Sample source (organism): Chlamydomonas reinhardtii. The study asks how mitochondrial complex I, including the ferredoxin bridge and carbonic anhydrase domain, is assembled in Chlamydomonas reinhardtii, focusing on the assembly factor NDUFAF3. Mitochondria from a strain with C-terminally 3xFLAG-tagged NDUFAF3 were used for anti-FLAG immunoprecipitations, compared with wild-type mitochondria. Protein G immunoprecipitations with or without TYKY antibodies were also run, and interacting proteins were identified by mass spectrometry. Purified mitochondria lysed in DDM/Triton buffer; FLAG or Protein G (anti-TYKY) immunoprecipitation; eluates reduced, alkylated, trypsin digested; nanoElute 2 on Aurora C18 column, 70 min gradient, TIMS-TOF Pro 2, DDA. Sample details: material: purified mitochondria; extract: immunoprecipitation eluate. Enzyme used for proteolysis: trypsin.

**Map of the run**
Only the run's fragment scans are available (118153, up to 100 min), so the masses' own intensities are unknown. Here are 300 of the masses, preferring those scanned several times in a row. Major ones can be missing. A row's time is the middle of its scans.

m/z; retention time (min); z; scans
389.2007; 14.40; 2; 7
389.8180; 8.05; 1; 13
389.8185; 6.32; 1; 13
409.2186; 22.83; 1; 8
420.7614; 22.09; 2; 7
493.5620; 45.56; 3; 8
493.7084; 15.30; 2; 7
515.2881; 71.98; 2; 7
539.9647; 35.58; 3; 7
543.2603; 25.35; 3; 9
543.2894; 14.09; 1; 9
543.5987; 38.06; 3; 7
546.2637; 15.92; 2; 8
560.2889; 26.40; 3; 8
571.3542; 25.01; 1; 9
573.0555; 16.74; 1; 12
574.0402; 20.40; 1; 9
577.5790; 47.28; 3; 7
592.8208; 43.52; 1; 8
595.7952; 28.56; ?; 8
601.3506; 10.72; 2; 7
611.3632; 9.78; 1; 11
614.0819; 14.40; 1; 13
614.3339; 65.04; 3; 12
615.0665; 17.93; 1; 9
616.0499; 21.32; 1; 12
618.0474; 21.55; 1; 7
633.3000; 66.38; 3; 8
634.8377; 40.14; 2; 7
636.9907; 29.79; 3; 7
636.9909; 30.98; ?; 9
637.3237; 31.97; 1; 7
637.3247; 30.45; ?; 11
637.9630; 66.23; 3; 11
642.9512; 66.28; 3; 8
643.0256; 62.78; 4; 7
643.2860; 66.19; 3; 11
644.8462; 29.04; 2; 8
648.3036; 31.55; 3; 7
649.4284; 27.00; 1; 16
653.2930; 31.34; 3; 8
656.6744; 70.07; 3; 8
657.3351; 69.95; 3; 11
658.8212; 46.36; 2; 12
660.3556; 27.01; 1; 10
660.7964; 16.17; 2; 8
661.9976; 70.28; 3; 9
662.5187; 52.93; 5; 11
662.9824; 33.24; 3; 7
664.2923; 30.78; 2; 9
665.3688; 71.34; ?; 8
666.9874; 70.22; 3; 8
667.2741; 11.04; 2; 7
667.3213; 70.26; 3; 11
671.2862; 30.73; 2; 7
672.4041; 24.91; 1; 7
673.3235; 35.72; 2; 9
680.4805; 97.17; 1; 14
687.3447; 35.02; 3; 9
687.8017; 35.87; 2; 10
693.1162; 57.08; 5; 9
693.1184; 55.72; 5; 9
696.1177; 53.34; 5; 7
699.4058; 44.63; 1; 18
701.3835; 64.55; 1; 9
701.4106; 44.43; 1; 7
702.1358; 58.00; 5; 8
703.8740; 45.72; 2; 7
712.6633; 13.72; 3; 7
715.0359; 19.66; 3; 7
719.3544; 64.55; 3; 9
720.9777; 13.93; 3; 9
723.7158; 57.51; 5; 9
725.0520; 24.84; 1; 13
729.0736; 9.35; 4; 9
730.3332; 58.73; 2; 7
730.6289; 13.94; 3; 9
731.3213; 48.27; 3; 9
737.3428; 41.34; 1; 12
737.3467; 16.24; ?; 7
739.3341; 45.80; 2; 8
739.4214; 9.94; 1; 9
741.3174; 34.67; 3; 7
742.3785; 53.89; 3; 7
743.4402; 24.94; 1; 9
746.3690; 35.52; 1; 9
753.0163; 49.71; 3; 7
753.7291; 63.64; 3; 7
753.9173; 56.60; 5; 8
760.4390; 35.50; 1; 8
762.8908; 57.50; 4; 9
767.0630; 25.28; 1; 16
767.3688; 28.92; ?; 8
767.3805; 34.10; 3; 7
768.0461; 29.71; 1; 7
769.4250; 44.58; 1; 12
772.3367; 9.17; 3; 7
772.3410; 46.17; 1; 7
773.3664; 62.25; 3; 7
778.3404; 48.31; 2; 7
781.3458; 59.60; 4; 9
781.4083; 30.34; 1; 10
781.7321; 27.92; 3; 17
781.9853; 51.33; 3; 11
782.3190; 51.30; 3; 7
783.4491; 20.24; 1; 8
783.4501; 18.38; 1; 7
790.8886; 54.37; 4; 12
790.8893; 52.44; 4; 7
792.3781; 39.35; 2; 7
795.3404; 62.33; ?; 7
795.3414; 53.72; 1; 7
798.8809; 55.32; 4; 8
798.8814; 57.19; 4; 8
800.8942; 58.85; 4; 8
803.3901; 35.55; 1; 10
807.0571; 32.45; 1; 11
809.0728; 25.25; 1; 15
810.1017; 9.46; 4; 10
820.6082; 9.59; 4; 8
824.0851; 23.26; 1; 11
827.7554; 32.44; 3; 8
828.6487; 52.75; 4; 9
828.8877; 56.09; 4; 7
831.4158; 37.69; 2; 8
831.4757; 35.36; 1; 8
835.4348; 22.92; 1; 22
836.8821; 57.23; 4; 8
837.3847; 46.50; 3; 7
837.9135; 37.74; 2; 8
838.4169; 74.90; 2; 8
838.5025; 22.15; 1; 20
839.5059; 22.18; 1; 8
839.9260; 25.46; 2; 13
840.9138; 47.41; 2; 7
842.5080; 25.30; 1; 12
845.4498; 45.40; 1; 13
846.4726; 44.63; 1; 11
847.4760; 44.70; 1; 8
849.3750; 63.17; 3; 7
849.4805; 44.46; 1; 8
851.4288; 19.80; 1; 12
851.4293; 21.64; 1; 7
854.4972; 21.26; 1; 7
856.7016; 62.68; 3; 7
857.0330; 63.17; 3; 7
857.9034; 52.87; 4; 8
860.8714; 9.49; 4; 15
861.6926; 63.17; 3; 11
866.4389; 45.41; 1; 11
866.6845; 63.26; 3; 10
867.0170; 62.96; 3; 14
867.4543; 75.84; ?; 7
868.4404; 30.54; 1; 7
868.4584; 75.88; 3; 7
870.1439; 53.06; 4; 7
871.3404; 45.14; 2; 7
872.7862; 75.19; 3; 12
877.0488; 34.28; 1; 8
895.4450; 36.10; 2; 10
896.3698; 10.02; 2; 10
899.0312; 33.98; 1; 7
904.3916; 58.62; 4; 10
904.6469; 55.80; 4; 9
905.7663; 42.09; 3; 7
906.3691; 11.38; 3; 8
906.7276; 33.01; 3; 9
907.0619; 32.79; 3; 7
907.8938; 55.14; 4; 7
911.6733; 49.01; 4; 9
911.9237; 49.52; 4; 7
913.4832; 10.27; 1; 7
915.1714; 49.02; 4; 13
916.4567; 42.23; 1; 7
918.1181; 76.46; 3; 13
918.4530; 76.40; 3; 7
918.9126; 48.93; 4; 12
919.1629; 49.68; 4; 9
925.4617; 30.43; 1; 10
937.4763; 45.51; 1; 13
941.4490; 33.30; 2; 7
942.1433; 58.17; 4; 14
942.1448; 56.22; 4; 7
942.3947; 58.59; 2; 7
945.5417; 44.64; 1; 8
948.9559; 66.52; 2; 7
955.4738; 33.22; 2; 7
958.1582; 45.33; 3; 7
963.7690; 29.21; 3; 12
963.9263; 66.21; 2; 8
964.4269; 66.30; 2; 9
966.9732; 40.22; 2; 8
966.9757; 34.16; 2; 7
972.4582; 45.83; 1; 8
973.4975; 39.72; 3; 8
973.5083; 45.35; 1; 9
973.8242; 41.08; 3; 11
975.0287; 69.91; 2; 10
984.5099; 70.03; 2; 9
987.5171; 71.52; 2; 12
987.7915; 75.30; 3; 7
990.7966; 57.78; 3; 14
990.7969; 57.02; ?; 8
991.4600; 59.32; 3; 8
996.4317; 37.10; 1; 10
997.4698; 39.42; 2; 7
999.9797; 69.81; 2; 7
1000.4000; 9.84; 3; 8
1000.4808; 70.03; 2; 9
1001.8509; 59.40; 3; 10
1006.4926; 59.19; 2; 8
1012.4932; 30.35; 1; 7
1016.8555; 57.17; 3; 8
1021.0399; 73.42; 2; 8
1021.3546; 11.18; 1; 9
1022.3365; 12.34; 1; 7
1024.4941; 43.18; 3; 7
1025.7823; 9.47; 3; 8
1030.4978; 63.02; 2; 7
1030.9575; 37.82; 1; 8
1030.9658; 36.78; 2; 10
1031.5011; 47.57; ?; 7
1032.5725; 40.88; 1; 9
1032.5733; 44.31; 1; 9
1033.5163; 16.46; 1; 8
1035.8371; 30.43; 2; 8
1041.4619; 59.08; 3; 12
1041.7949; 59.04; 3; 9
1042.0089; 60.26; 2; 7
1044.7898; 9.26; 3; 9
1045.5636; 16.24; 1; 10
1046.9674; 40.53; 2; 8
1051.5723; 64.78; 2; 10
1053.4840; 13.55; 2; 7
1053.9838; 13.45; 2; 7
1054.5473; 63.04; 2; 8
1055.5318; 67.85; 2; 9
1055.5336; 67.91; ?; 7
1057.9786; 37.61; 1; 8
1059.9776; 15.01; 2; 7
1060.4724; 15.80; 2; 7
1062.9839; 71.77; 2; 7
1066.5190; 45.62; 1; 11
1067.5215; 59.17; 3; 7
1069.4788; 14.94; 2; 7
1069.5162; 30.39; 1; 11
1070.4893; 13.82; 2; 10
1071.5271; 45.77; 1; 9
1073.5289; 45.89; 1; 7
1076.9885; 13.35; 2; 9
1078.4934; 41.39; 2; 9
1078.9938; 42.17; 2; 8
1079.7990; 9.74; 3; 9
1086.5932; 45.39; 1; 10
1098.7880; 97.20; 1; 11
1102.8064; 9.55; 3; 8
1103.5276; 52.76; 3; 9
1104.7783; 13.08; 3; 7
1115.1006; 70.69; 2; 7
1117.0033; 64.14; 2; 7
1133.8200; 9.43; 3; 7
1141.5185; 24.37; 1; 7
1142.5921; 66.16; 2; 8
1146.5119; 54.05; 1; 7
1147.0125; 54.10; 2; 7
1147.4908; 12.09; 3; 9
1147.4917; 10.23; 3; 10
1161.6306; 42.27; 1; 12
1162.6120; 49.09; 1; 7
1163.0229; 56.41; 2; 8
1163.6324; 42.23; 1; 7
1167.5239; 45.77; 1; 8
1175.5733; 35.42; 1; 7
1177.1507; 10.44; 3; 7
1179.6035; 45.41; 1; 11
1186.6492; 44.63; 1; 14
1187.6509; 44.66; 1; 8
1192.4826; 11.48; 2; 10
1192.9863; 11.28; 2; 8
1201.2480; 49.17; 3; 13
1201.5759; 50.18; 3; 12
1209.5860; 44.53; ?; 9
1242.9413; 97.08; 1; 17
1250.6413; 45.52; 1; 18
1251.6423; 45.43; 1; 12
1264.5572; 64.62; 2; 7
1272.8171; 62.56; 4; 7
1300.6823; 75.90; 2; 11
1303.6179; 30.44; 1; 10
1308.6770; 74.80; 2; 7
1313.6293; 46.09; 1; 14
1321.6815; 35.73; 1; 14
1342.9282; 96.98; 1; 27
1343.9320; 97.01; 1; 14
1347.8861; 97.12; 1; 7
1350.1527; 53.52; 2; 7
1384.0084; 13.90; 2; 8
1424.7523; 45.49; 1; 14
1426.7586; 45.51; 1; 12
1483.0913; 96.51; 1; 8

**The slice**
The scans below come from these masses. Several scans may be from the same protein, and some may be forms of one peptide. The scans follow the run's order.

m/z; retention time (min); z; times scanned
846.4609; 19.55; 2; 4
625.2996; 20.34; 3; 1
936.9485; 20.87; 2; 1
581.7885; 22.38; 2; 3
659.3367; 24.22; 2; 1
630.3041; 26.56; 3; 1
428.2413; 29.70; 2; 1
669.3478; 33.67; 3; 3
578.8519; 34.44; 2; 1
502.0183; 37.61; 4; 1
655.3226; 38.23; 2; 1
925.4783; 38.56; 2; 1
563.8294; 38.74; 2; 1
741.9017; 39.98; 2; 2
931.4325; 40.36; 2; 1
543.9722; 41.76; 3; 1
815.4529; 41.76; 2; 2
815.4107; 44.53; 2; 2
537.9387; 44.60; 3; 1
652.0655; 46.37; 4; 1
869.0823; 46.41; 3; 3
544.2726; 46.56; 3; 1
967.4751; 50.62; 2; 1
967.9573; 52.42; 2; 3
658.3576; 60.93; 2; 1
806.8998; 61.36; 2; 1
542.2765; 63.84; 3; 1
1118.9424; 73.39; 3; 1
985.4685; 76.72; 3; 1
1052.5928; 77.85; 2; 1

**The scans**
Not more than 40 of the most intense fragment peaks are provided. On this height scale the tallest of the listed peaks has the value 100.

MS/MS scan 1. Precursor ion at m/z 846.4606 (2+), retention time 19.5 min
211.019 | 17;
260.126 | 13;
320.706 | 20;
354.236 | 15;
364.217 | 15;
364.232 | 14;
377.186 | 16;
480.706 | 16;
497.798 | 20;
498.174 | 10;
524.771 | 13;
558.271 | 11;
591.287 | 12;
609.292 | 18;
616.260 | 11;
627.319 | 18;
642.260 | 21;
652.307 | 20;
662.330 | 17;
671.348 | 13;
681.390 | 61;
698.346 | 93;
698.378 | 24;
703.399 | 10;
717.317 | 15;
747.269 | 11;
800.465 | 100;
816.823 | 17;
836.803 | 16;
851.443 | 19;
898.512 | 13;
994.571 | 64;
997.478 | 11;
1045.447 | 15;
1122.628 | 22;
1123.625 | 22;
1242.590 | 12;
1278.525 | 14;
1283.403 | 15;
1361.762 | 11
Assignment: STAAPAAGAPPPPPPPPAK (prob. 0.70)
Protein: NADH dehydrogenase [ubiquinone] flavoprotein 1, mitochondrial (CHLRE_10g422600v5, A8ICJ1), if the peptide is right
Marked peaks:
  800.465 y8
  994.571 y10
  497.798 y10++
  1122.628 y12
  1361.762 y15
  681.390 y15++
  260.126 b3
  627.319 b8
  698.346 b9
  609.292 b8-H2O
  1123.625 y12 M+1

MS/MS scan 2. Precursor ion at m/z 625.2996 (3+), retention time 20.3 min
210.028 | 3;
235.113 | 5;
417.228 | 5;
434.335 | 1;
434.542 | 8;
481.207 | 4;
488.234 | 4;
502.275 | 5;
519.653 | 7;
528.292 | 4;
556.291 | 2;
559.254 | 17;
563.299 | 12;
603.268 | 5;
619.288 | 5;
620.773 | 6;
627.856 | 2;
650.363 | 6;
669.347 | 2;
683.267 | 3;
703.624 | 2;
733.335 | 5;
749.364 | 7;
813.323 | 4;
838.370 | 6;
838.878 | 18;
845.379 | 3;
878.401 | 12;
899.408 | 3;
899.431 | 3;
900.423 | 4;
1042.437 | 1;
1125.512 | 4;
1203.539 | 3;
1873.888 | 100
Assignment: VVYGHLDDPEN(deam)AEMKR (prob. 0.95)
Protein: Aconitate hydratase, mitochondrial (CHLRE_01g042750v5, A0A2K3E7I5)
Marked peaks:
  563.299 y4
  749.364 y6
  878.401 y7
  488.234 y8++
  603.268 y10++
  838.370 y14++
  559.254 y14+++
  556.291 b5
  899.431 b8
  1125.512 b10
  620.773 b11++
  417.228 y3-NH3
  528.292 a5
  619.288 prec-H2O+++
  1873.888 prec
  481.207 HLDD internal

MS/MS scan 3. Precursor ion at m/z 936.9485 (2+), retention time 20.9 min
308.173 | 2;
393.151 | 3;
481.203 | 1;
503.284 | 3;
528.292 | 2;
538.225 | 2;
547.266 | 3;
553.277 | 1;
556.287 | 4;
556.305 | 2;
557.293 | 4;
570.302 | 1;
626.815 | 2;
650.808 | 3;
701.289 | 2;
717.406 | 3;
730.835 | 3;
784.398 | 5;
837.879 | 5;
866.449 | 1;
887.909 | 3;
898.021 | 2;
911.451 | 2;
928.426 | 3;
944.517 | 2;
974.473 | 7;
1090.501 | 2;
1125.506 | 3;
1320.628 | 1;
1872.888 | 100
Assignment: VVYGHLDDPENAEMKR (prob. 0.90)
Protein: Aconitate hydratase, mitochondrial (CHLRE_01g042750v5, A0A2K3E7I5)
Marked peaks:
  974.473 y8
  837.879 y14++
  556.287 b5
  784.398 b7
  528.292 a5
  928.426 prec-NH3++
  1872.888 prec

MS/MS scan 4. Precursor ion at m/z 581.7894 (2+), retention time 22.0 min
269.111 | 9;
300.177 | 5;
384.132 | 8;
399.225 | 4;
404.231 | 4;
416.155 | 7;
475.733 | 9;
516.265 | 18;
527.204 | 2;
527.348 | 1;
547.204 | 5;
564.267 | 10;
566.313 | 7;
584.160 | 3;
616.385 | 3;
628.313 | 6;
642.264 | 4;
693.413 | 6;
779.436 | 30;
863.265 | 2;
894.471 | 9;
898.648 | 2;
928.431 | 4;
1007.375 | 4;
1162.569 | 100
Assignment: MHDYLVATGR (prob. 0.99)
Protein: Aconitate hydratase, mitochondrial (CHLRE_01g042750v5, A0A2K3E7I5)
Marked peaks:
  404.231 y4
  616.385 y6
  779.436 y7
  894.471 y8
  516.265 y9++
  269.111 b2
  384.132 b3
  547.204 b4
  300.177 y6-NH3++
  642.264 b5-H2O
  1162.569 prec

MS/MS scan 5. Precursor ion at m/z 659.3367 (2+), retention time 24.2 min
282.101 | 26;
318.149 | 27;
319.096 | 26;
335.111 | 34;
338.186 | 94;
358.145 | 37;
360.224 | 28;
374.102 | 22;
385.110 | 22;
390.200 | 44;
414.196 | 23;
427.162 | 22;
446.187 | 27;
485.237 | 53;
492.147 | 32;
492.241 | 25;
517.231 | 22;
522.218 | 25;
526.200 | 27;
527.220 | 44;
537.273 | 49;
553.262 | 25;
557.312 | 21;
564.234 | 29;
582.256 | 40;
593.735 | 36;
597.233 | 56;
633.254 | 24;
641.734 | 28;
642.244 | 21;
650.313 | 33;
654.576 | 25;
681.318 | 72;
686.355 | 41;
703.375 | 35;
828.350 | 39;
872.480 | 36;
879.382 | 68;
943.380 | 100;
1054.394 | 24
Assignment: ESSAAVAAAAEAAAK (prob. 0.60)
Protein: Uncharacterized protein (CHLRE_06g296500v5, A8IPD5), if the peptide is right
Marked peaks:
  360.224 y4
  872.480 y10
  446.187 b5
Likely co-fragmented peptide: NMQDM(ox)VEDYR/2 at m/z 658.77, with y4 582.256, y5 681.318, y6 828.350, y7 943.380

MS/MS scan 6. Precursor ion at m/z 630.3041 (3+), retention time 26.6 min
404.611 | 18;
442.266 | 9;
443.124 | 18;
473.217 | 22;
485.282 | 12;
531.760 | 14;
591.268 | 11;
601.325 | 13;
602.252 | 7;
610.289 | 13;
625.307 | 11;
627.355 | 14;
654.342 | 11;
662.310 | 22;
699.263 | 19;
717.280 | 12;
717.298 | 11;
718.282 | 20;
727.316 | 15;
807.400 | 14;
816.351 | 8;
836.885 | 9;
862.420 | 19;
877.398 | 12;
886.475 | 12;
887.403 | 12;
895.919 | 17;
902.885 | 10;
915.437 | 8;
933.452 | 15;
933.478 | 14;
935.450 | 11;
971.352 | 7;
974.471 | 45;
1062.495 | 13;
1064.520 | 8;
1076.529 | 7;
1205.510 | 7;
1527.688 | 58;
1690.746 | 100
Assignment: unidentified

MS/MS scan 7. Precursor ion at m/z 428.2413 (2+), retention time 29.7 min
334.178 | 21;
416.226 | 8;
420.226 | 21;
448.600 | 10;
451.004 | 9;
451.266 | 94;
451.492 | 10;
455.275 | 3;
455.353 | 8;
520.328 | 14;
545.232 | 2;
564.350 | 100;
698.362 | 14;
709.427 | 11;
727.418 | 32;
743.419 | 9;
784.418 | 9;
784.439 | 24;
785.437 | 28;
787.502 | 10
Assignment: AGYIYIR (prob. 0.99)
Protein: NADH dehydrogenase [ubiquinone] flavoprotein 1, mitochondrial (CHLRE_10g422600v5, A8ICJ1)
Marked peaks:
  451.266 y3
  564.350 y4
  727.418 y5
  784.439 y6
  334.178 GYI internal

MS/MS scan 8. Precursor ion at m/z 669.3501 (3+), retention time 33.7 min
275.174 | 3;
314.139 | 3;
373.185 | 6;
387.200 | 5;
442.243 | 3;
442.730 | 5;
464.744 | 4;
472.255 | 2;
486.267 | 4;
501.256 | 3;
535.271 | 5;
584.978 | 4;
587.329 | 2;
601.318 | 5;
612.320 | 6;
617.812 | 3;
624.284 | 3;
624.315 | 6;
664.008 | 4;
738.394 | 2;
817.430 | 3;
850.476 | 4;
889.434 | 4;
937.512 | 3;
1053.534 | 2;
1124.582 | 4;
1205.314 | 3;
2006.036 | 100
Assignment: RTDVPKGEAN(deam)SIITSFNR (prob. 0.70)
Protein: Aconitate hydratase, mitochondrial (CHLRE_01g042750v5, A0A2K3E7I5), if the peptide is right
Marked peaks:
  624.315 y5
  850.476 y7
  937.512 y8
  817.430 y15++
  373.185 b3
  472.255 b4
  442.243 b8++
  535.271 b10++
  617.812 y11-H2O++
  2006.036 prec

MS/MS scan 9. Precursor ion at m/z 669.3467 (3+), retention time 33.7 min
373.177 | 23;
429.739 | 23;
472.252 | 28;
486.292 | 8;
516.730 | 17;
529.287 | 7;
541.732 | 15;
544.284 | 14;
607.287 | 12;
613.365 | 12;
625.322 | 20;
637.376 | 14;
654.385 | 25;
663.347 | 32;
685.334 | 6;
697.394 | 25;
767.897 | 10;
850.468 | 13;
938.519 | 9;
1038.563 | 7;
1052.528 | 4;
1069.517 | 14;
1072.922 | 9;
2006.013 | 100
Assignment: RTDVPKGEAN(deam)SIITSFNR (prob. 0.90)
Protein: Aconitate hydratase, mitochondrial (CHLRE_01g042750v5, A0A2K3E7I5)
Marked peaks:
  850.468 y7
  1052.528 y9
  767.897 y14++
  373.177 b3
  472.252 b4
  697.394 b6
  1069.517 b10
  607.287 y5-NH3
  663.347 prec-H2O+++
  2006.013 prec

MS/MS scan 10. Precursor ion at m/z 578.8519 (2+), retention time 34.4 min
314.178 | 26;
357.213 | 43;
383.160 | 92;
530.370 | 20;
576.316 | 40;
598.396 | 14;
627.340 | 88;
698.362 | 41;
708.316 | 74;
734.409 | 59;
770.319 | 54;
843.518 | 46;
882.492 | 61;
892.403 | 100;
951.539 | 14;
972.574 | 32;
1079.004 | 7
Assignment: AIEAELAALKK (prob. 0.99)
Protein: Uncharacterized protein (CHLRE_10g417700v5, A8ID84)
Marked peaks:
  530.370 y5
  843.518 y8
  972.574 y9
  627.340 b6
  698.362 b7
  882.492 b9

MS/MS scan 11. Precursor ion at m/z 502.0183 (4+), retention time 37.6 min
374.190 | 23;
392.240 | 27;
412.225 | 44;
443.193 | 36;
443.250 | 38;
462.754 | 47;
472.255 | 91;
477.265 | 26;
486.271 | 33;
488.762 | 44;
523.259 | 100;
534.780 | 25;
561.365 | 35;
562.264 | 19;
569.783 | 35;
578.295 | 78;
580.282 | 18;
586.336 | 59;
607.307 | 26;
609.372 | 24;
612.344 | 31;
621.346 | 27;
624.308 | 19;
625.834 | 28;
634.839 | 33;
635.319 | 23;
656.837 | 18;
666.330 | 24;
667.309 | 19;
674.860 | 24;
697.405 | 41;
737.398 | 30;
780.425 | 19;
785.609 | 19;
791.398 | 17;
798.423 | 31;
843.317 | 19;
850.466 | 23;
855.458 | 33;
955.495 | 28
Assignment: RTDVPKGEANSIITSFNR (prob. 0.90)
Protein: Aconitate hydratase, mitochondrial (CHLRE_01g042750v5, A0A2K3E7I5)
Marked peaks:
  523.259 y4
  624.308 y5
  737.398 y6
  472.255 b4
  697.405 b6
  534.780 b10++
  578.295 b11++
  634.839 b12++
  569.783 b11-NH3++
  625.834 b12-H2O++
  412.225 PKGE internal

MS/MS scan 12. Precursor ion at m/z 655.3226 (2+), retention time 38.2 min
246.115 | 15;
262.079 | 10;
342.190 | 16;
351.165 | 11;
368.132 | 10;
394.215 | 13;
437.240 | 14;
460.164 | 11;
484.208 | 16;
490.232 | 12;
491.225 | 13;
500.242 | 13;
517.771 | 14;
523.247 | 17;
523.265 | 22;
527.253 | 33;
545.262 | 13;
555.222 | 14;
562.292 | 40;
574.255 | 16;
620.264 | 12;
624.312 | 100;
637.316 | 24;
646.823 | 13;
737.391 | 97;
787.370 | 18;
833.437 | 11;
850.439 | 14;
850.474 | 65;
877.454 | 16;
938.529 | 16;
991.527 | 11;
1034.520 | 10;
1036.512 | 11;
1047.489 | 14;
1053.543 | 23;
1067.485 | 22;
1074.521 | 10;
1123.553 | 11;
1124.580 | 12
Relative to scan 11, the neutral mass is about 695.41 Da lighter. Shared peaks include that scan's y4, y5 and y6.
Assignment: GEAN(deam)SIITSFNR (prob. 0.70)
Protein: Aconitate hydratase, mitochondrial (CHLRE_01g042750v5, A0A2K3E7I5), if the peptide is right
Marked peaks:
  523.265 y4
  624.312 y5
  737.391 y6
  850.474 y7
  1123.553 y10
  562.292 y10++
  460.164 b5
  787.370 b8
  833.437 y7-NH3
  1034.520 y9-H2O
  517.771 y9-H2O++

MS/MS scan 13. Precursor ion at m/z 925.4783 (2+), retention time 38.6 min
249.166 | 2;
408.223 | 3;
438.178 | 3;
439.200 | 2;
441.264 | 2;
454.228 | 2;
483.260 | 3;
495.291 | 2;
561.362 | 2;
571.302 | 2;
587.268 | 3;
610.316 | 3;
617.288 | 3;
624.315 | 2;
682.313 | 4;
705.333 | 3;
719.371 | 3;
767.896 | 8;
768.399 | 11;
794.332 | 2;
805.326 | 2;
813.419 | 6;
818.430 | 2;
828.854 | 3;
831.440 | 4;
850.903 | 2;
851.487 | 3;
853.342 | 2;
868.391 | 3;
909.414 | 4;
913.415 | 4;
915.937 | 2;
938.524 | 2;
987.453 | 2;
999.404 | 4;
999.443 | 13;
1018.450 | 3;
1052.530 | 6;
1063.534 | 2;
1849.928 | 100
Assignment: TDVPKGEAN(deam)SIITSFNR (prob. 0.55)
Protein: Aconitate hydratase, mitochondrial (CHLRE_01g042750v5, A0A2K3E7I5), if the peptide is right
Marked peaks:
  624.315 y5
  1052.530 y9
  719.371 y13++
  767.896 y14++
  913.415 b9
  1849.928 prec
  768.399 y14++ M+1

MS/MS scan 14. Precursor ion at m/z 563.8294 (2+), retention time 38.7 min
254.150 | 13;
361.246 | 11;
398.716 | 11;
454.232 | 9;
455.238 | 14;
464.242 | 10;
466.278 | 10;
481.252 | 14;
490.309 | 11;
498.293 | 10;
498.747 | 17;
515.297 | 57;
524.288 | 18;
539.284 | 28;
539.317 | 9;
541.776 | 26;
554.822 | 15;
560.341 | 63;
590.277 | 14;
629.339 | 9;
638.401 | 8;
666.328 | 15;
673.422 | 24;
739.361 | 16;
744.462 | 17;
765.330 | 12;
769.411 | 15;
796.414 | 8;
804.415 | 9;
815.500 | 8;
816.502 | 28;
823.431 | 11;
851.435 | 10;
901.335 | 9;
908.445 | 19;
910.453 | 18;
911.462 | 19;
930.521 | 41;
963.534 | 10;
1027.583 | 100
Assignment: VPDAALAGALTK (prob. 0.99)
Protein: Uncharacterized protein (CHLRE_09g415550v5, A8J4Z4)
Marked peaks:
  361.246 y3
  560.341 y6
  673.422 y7
  744.462 y8
  815.500 y9
  930.521 y10
  1027.583 y11
  454.232 b5
  554.822 prec-H2O++
  539.284 PDAALA internal

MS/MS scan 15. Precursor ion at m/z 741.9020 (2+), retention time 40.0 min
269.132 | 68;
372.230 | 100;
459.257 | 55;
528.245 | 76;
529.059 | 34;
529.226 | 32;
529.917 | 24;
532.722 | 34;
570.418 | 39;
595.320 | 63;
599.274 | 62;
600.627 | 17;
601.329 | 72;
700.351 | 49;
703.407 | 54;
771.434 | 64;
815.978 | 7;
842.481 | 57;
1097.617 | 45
Assignment: GGEAAAAIAAVAASPGAK (prob. 0.90)
Protein: Uncharacterized protein (CHLRE_06g296500v5, A8IPD5)
Marked peaks:
  372.230 y4
  459.257 y5
  601.329 y7
  771.434 y9
  842.481 y10
  1097.617 y13
  528.245 b7

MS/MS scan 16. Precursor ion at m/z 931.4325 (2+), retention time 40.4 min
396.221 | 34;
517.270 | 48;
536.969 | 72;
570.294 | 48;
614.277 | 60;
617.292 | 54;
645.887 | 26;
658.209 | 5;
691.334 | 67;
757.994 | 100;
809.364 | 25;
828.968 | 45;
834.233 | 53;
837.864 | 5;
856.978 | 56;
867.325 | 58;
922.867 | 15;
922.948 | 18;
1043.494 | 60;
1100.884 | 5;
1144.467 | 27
Assignment: VPMSQFEPHEYLNDR (prob. 0.60)
Protein: Aconitate hydratase, mitochondrial (CHLRE_01g042750v5, A0A2K3E7I5), if the peptide is right
Marked peaks:
  517.270 y4
  809.364 y6
  1043.494 y8

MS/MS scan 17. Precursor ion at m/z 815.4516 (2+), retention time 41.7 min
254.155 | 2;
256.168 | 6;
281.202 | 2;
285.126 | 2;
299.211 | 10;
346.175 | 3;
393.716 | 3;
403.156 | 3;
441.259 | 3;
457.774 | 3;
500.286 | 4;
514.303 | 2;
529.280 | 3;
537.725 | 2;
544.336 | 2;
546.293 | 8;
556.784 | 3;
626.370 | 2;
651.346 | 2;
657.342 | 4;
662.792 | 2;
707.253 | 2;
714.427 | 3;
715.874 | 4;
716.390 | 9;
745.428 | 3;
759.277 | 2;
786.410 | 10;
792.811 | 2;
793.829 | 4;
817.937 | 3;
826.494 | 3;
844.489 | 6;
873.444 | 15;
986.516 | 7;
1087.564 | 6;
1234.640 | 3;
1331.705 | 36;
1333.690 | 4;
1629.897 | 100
Assignment: AKVPFTISPGSEQIR (prob. 0.99)
Protein: Aconitate hydratase, mitochondrial (CHLRE_01g042750v5, A0A2K3E7I5)
Marked peaks:
  786.410 y7
  393.716 y7++
  873.444 y8
  986.516 y9
  1087.564 y10
  1234.640 y11
  1331.705 y12
  715.874 y13++
  299.211 b3
  844.489 b8
  657.342 y12-H2O++
  281.202 b3-H2O
  626.370 b6-H2O
  826.494 b8-H2O
  1629.897 prec
  346.175 PFT internal
  546.293 PFTIS internal

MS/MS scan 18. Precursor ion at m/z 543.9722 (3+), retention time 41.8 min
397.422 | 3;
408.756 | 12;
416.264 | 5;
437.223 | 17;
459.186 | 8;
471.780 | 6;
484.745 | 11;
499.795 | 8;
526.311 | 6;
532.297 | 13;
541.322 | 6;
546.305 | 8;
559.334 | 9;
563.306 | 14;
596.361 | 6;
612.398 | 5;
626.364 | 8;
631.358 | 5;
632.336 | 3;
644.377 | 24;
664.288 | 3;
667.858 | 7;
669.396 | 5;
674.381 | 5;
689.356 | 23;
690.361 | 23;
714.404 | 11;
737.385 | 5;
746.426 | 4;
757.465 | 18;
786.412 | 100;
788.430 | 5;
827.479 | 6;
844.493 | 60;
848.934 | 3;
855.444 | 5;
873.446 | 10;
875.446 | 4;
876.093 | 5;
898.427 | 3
Same neutral mass as scan 17, at another charge and at about the same time. Recurring here: that scan's b8, y7 and y8.
Assignment: AKVPFTISPGSEQIR (prob. 0.90)
Protein: Aconitate hydratase, mitochondrial (CHLRE_01g042750v5, A0A2K3E7I5)
Marked peaks:
  416.264 y3
  632.336 y5
  689.356 y6
  786.412 y7
  873.446 y8
  437.223 y8++
  644.377 b6
  757.465 b7
  844.493 b8
  499.795 b10++
  855.444 y8-H2O
  526.311 b5-NH3
  626.364 b6-H2O
  827.479 b8-NH3

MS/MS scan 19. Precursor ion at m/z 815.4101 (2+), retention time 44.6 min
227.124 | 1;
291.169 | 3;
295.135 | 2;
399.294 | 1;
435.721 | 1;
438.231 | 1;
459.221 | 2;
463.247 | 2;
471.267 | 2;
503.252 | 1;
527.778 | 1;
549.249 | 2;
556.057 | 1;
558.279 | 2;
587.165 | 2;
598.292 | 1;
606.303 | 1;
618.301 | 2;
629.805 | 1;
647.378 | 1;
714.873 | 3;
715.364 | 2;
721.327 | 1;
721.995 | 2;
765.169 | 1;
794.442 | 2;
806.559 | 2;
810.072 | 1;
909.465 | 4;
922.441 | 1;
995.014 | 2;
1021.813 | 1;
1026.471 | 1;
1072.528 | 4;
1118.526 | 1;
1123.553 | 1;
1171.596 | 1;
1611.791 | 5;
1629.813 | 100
Assignment: SNKEVYDFLATAGSK (prob. 0.90)
Protein: Aconitate hydratase, mitochondrial (CHLRE_01g042750v5, A0A2K3E7I5)
Marked peaks:
  291.169 y3
  463.247 y5
  647.378 y7
  794.442 y8
  909.465 y9
  1072.528 y10
  1171.596 y11
  714.873 y13++
  459.221 b4
  558.279 b5
  1629.813 prec

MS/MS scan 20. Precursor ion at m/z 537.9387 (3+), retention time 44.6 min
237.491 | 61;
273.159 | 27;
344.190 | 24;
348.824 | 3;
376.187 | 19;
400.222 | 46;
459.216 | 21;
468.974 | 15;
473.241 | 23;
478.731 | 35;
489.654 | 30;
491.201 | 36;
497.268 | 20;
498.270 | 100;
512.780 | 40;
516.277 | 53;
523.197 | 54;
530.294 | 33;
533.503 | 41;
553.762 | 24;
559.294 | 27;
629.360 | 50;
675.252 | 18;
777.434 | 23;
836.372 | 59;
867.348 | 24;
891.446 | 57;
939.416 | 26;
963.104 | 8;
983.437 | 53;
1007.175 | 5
Relative to scan 19, the neutral mass is about 18.01 Da lighter. Recurring here: that scan's b4. Moved by the same mass: that scan's y3 to 273.159, y7 to 629.360, y9 to 891.446.
Assignment: SNKEVYDFLATAGS(-h2o)K (prob. 0.85)
Protein: Aconitate hydratase, mitochondrial (CHLRE_01g042750v5, A0A2K3E7I5)
Marked peaks:
  273.159 y3
  344.190 y4
  516.277 y6
  629.360 y7
  891.446 y9
  459.216 b4
  836.372 b7
  983.437 b8
  498.270 y6-H2O

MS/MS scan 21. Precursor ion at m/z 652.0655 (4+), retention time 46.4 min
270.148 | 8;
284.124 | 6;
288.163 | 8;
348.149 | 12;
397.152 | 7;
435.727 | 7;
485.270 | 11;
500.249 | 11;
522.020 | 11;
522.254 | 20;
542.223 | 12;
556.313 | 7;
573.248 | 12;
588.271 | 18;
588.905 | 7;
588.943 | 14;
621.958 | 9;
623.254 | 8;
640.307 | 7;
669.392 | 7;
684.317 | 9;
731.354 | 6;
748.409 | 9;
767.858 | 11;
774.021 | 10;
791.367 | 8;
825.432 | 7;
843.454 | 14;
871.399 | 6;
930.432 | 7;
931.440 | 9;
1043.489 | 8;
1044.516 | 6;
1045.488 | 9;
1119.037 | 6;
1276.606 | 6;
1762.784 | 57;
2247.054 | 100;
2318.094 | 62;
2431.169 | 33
Assignment: SSIAGAEKVPMSQFEPHEYLNDR (prob. 0.90)
Protein: Aconitate hydratase, mitochondrial (CHLRE_01g042750v5, A0A2K3E7I5)
Marked peaks:
  1043.489 y8
  522.254 y8++
  767.858 y12++
  1762.784 y14
  588.271 y14+++
  931.440 y15++
  2247.054 y19
  2318.094 y20
  843.454 b9
  2431.169 b22
  500.249 y4-NH3
  791.367 y6-H2O
  270.148 b3-H2O
  825.432 b9-H2O

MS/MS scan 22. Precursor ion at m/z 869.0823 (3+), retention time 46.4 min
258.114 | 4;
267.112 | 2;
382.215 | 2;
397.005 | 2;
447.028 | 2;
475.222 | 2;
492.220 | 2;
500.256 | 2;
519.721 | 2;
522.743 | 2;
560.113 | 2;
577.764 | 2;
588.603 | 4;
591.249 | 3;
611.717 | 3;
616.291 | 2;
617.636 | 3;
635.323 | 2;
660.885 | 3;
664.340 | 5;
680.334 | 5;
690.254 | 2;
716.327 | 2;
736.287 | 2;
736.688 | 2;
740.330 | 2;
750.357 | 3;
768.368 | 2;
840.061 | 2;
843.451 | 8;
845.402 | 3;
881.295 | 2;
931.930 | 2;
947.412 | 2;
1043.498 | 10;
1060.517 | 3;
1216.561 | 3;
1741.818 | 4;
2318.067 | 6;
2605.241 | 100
The same neutral mass as scan 21, at another charge and at about the same time. Shared peaks include scan 21's b9, y8 and y20.
Assignment: SSIAGAEKVPMSQFEPHEYLNDR (prob. 0.60)
Protein: Aconitate hydratase, mitochondrial (CHLRE_01g042750v5, A0A2K3E7I5), if the peptide is right
Marked peaks:
  680.334 y5
  1043.498 y8
  2318.067 y20
  616.291 b7
  843.451 b9
  577.764 y9-H2O++

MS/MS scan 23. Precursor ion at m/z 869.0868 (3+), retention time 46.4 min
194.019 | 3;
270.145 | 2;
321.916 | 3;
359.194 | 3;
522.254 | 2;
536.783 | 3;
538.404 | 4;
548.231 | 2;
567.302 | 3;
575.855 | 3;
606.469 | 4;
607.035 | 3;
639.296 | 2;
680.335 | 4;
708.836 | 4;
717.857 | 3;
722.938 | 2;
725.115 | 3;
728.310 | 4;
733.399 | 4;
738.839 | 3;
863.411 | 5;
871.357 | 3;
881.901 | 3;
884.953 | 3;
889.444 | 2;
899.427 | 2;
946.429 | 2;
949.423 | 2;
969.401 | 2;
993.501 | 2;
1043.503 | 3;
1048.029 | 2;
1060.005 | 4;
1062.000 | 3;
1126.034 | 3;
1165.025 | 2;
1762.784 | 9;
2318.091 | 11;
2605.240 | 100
The same neutral mass as scan 21, at another charge and at about the same time. The peaks in common include scan 21's y8, y8++, y14 and y20.
Assignment: SSIAGAEKVPMSQFEPHEYLNDR (prob. 0.90)
Protein: Aconitate hydratase, mitochondrial (CHLRE_01g042750v5, A0A2K3E7I5)
Marked peaks:
  680.335 y5
  946.429 y7
  1043.503 y8
  522.254 y8++
  1762.784 y14
  881.901 y14++
  1060.005 y17++
  2318.091 y20
  359.194 b4
  270.145 b3-H2O
  708.836 b14-NH3++
  863.411 prec-NH3+++
  2605.240 prec

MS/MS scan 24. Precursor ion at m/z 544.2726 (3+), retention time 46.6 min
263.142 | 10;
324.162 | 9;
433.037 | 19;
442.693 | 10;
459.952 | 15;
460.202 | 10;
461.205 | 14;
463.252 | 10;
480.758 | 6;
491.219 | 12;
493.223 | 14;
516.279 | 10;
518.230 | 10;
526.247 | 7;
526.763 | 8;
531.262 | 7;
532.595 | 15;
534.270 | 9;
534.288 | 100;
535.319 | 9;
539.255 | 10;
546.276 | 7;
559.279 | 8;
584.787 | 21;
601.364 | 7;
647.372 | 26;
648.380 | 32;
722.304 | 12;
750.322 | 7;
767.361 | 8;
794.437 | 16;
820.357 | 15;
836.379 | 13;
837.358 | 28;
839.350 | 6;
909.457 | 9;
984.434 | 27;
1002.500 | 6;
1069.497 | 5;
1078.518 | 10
Relative to scan 19, the neutral mass is about 0.99 Da heavier. The peaks in common include that scan's y5, y7, y8 and y9. Shifted by that mass: that scan's b4 to 460.202, b5 to 559.279.
Assignment: SN(deam)KEVYDFLATAGSK (prob. 0.95)
Protein: Aconitate hydratase, mitochondrial (CHLRE_01g042750v5, A0A2K3E7I5)
Marked peaks:
  463.252 y5
  534.288 y6
  647.372 y7
  794.437 y8
  909.457 y9
  460.202 b4
  559.279 b5
  837.358 b7
  984.434 b8
  584.787 b10++
  516.279 y6-H2O

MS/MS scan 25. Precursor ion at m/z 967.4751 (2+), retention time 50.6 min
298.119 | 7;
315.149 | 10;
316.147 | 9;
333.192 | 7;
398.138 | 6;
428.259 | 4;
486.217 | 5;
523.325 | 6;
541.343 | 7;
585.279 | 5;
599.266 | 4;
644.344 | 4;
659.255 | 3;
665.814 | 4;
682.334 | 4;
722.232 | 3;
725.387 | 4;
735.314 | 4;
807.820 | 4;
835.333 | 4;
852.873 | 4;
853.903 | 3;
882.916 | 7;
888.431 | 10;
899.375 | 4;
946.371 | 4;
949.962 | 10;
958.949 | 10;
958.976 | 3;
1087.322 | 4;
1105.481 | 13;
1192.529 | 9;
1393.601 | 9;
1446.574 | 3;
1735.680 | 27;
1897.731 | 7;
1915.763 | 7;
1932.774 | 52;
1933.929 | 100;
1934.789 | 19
Assignment: IGGTVLSNSC(cam)GPC(cam)IGQWK (prob. 0.90)
Protein: Aconitate hydratase, mitochondrial (CHLRE_01g042750v5, A0A2K3E7I5)
Marked peaks:
  333.192 y2
  888.431 y7
  1105.481 y9
  1192.529 y10
  1393.601 y12
  853.903 y15++
  541.343 b6
  523.325 b6-H2O
  725.387 b8-NH3
  958.949 prec-NH3++
  1933.929 prec

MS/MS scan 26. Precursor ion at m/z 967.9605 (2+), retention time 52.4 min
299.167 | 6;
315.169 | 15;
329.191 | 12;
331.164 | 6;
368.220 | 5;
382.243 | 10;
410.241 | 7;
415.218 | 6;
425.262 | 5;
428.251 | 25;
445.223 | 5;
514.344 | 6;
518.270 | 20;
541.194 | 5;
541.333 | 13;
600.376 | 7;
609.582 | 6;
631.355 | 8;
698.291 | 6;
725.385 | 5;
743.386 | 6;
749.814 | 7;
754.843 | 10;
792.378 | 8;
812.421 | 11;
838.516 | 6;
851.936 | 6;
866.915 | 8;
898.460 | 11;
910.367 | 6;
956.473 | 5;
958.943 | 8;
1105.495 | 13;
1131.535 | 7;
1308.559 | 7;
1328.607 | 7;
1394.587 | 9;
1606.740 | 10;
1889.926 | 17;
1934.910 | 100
Compared with scan 25, the neutral mass is about 0.97 Da heavier. The peaks in common include that scan's b6 and y9. Shifted by that mass: that scan's y12 to 1394.587.
Assignment: IGGTVLSN(deam)SC(cam)GPC(cam)IGQWK (prob. 0.85)
Protein: Aconitate hydratase, mitochondrial (CHLRE_01g042750v5, A0A2K3E7I5)
Marked peaks:
  518.270 y4
  631.355 y5
  1105.495 y9
  1394.587 y12
  1606.740 y14
  428.251 b5
  541.333 b6
  743.386 b8
  410.241 b5-H2O
  725.385 b8-H2O
  812.421 b9-H2O
  958.943 prec-H2O++
  1934.910 prec
  315.169 GGTV internal
  415.218 VLSN(deam) internal

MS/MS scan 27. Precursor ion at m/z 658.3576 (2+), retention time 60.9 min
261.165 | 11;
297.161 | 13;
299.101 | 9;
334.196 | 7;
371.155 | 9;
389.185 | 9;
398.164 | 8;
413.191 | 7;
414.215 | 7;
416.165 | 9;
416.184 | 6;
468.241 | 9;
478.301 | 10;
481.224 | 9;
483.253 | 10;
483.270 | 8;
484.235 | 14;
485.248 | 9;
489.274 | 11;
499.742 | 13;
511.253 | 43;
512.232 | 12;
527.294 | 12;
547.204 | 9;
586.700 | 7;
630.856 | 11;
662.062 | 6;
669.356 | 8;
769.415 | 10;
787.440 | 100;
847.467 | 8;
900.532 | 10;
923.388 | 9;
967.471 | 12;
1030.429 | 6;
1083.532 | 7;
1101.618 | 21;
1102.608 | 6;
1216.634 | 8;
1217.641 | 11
Assignment: VDNSIGLGNLWK (prob. 0.90)
Protein: Uncharacterized protein (CHLRE_06g296500v5, A8IPD5)
Marked peaks:
  787.440 y7
  900.532 y8
  1101.618 y10
  1216.634 y11
  416.184 b4
  398.164 b4-H2O
  511.253 b5-H2O
  512.232 b5-NH3
  414.215 NLW internal
  1217.641 y11 M+1

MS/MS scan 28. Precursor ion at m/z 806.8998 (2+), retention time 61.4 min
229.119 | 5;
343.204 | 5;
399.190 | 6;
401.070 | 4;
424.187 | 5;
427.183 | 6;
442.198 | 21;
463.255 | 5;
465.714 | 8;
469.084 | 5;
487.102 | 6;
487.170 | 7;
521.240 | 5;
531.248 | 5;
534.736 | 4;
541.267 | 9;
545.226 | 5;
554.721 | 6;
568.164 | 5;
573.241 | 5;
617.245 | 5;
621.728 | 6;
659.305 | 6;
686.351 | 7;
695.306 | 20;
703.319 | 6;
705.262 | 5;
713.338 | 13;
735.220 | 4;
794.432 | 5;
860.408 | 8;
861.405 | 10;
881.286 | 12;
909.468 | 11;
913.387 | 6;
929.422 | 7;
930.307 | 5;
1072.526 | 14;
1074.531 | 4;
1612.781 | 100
Assignment: SN(-nh3)KEVYDFLATAGSK (prob. 0.35)
Protein: Aconitate hydratase, mitochondrial (CHLRE_01g042750v5, A0A2K3E7I5), if the peptide is right
Marked peaks:
  463.255 y5
  794.432 y8
  909.468 y9
  1072.526 y10
  442.198 b4
  541.267 b5
  424.187 b4-H2O
  531.248 b9-H2O++

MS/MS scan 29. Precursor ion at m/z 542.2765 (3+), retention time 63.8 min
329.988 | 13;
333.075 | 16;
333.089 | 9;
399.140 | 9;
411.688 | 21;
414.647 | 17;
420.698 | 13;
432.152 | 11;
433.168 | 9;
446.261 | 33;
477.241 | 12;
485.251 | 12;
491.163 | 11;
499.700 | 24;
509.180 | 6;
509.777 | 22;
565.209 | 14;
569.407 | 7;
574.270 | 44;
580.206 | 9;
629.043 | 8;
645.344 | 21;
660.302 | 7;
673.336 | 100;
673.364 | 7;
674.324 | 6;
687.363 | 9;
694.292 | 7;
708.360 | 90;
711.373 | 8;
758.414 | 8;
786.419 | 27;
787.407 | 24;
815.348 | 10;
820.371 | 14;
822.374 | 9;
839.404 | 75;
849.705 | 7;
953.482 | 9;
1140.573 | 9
Assignment: KIC(cam)DGVLMDFDALK (prob. 0.90)
Protein: NADH dehydrogenase [ubiquinone] flavoprotein 1, mitochondrial (CHLRE_10g422600v5, A8ICJ1)
Marked peaks:
  446.261 y4
  708.360 y6
  839.404 y7
  574.270 b5
  673.336 b6
  786.419 b7
  822.374 y7-NH3
  411.688 y7-NH3++
  645.344 a6
  333.089 C(cam)DG internal

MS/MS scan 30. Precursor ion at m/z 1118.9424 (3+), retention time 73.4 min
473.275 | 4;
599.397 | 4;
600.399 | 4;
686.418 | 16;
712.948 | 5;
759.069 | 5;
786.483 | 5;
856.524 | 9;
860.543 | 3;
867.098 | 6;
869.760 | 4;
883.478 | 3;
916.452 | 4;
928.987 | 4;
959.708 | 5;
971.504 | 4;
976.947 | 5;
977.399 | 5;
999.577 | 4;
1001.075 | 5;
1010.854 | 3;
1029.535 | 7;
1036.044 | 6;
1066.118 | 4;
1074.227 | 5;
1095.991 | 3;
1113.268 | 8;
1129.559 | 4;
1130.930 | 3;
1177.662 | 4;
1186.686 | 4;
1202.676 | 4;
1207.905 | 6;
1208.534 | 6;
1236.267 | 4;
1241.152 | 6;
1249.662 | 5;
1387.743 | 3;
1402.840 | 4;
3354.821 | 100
Assignment: LKPPFPAGVGLYGC(cam)PTTVTNVETVAVSPTILR (prob. 0.60)
Protein: NADH dehydrogenase [ubiquinone] flavoprotein 1, mitochondrial (CHLRE_10g422600v5, A8ICJ1), if the peptide is right
Marked peaks:
  599.397 y5
  686.418 y6
  856.524 y8
  1029.535 y19++
  1036.044 b20++
  1241.152 b24-H2O++
  1113.268 prec-NH3+++
  3354.821 prec

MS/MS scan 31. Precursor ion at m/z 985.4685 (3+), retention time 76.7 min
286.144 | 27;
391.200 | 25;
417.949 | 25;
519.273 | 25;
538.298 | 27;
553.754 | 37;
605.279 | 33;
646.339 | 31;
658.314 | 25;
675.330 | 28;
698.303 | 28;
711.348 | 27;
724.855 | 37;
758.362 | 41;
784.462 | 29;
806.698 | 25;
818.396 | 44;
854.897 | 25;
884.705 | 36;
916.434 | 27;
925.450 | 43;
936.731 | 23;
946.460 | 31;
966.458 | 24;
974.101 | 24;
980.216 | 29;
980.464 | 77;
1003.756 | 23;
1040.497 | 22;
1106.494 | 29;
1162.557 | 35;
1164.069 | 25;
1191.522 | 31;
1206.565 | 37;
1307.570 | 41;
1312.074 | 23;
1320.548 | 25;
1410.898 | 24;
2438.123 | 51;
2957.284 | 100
Assignment: DGIMDVFDKIGGTVLSNSC(cam)GPC(cam)IGQWK (prob. 0.60)
Protein: Aconitate hydratase, mitochondrial (CHLRE_01g042750v5, A0A2K3E7I5), if the peptide is right
Marked peaks:
  1162.557 y21++
  724.855 b14++
  925.450 b18++

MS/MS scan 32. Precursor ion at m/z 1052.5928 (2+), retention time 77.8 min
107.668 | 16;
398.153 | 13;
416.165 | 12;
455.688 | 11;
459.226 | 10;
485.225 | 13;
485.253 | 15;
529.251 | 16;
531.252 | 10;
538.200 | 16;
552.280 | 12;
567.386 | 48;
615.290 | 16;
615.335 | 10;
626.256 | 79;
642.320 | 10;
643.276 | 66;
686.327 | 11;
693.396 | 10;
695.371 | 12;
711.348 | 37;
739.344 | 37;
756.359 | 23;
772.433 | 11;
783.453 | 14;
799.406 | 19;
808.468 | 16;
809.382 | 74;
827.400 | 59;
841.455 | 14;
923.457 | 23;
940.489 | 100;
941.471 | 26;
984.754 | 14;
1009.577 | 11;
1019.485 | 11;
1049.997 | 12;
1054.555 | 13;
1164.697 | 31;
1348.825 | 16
Assignment: GGWDNLLAIIPGGSSVPLLPK (prob. 0.90)
Protein: NADH dehydrogenase [ubiquinone] flavoprotein 1, mitochondrial (CHLRE_10g422600v5, A8ICJ1)
Marked peaks:
  567.386 y5
  1164.697 y12
  1348.825 y14
  643.276 b6
  756.359 b7
  827.400 b8
  940.489 b9
  398.153 b4-H2O
  626.256 b6-NH3
  739.344 b7-NH3
  809.382 b8-H2O
  923.457 b9-NH3
  615.290 a6
  799.406 a8

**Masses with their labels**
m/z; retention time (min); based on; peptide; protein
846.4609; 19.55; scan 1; STAAPAAGAPPPPPPPPAK (uncertain); NADH dehydrogenase [ubiquinone] flavoprotein 1, mitochondrial (A8ICJ1), if the peptide is right
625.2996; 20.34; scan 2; VVYGHLDDPEN(deam)AEMKR; Aconitate hydratase, mitochondrial (A0A2K3E7I5)
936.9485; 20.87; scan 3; VVYGHLDDPENAEMKR; Aconitate hydratase, mitochondrial (A0A2K3E7I5)
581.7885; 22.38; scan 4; MHDYLVATGR; Aconitate hydratase, mitochondrial (A0A2K3E7I5)
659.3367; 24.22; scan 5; ESSAAVAAAAEAAAK (uncertain); Uncharacterized protein (A8IPD5), if the peptide is right
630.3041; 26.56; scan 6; unlabelled; -
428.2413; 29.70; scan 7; AGYIYIR; NADH dehydrogenase [ubiquinone] flavoprotein 1, mitochondrial (A8ICJ1)
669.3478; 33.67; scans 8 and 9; RTDVPKGEAN(deam)SIITSFNR; Aconitate hydratase, mitochondrial (A0A2K3E7I5)
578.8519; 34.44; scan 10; AIEAELAALKK; Uncharacterized protein (A8ID84)
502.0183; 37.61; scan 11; RTDVPKGEANSIITSFNR; Aconitate hydratase, mitochondrial (A0A2K3E7I5)
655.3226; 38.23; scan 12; GEAN(deam)SIITSFNR (uncertain); Aconitate hydratase, mitochondrial (A0A2K3E7I5), if the peptide is right
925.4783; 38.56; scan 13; TDVPKGEAN(deam)SIITSFNR (uncertain); Aconitate hydratase, mitochondrial (A0A2K3E7I5), if the peptide is right
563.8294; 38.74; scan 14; VPDAALAGALTK; Uncharacterized protein (A8J4Z4)
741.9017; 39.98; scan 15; GGEAAAAIAAVAASPGAK; Uncharacterized protein (A8IPD5)
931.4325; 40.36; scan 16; VPMSQFEPHEYLNDR (uncertain); Aconitate hydratase, mitochondrial (A0A2K3E7I5), if the peptide is right
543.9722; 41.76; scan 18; AKVPFTISPGSEQIR; Aconitate hydratase, mitochondrial (A0A2K3E7I5)
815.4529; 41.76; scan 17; AKVPFTISPGSEQIR; Aconitate hydratase, mitochondrial (A0A2K3E7I5)
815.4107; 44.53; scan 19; SNKEVYDFLATAGSK; Aconitate hydratase, mitochondrial (A0A2K3E7I5)
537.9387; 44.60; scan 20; SNKEVYDFLATAGS(-h2o)K; Aconitate hydratase, mitochondrial (A0A2K3E7I5)
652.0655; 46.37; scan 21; SSIAGAEKVPMSQFEPHEYLNDR; Aconitate hydratase, mitochondrial (A0A2K3E7I5)
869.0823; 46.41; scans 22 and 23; SSIAGAEKVPMSQFEPHEYLNDR; Aconitate hydratase, mitochondrial (A0A2K3E7I5)
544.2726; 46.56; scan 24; SN(deam)KEVYDFLATAGSK; Aconitate hydratase, mitochondrial (A0A2K3E7I5)
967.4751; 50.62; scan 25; IGGTVLSNSC(cam)GPC(cam)IGQWK; Aconitate hydratase, mitochondrial (A0A2K3E7I5)
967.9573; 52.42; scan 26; IGGTVLSN(deam)SC(cam)GPC(cam)IGQWK; Aconitate hydratase, mitochondrial (A0A2K3E7I5)
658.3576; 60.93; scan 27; VDNSIGLGNLWK; Uncharacterized protein (A8IPD5)
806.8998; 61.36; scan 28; SN(-nh3)KEVYDFLATAGSK (only a guess); Aconitate hydratase, mitochondrial (A0A2K3E7I5), if the peptide is right
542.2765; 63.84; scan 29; KIC(cam)DGVLMDFDALK; NADH dehydrogenase [ubiquinone] flavoprotein 1, mitochondrial (A8ICJ1)
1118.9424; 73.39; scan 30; LKPPFPAGVGLYGC(cam)PTTVTNVETVAVSPTILR (uncertain); NADH dehydrogenase [ubiquinone] flavoprotein 1, mitochondrial (A8ICJ1), if the peptide is right
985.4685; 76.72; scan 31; DGIMDVFDKIGGTVLSNSC(cam)GPC(cam)IGQWK (uncertain); Aconitate hydratase, mitochondrial (A0A2K3E7I5), if the peptide is right
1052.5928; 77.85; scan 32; GGWDNLLAIIPGGSSVPLLPK; NADH dehydrogenase [ubiquinone] flavoprotein 1, mitochondrial (A8ICJ1)

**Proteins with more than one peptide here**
- Scans 2, 3, 4, 9, 11, 17, 18, 19, 20, 21, 23, 24, 25 and 26: 7 peptides of Aconitate hydratase, mitochondrial (CHLRE_01g042750v5, A0A2K3E7I5). These scans cover residues 53-75, 100-115, 187-201, 344-353, 451-465 and 480-515 of its 828 residues. Scans 8, 12, 13, 16, 22, 28 and 31 may belong here too.
- Scans 7, 29 and 32: 3 peptides of NADH dehydrogenase [ubiquinone] flavoprotein 1, mitochondrial (CHLRE_10g422600v5, A8ICJ1). These scans cover residues 174-180 and 330-364 of its 484 residues. Scans 1 and 30 may belong here too.
- Scans 15 and 27: 2 peptides of Uncharacterized protein (CHLRE_06g296500v5, A8IPD5). These scans cover residues 374-385 and 619-636 of its 652 residues. Scan 5 may belong here too.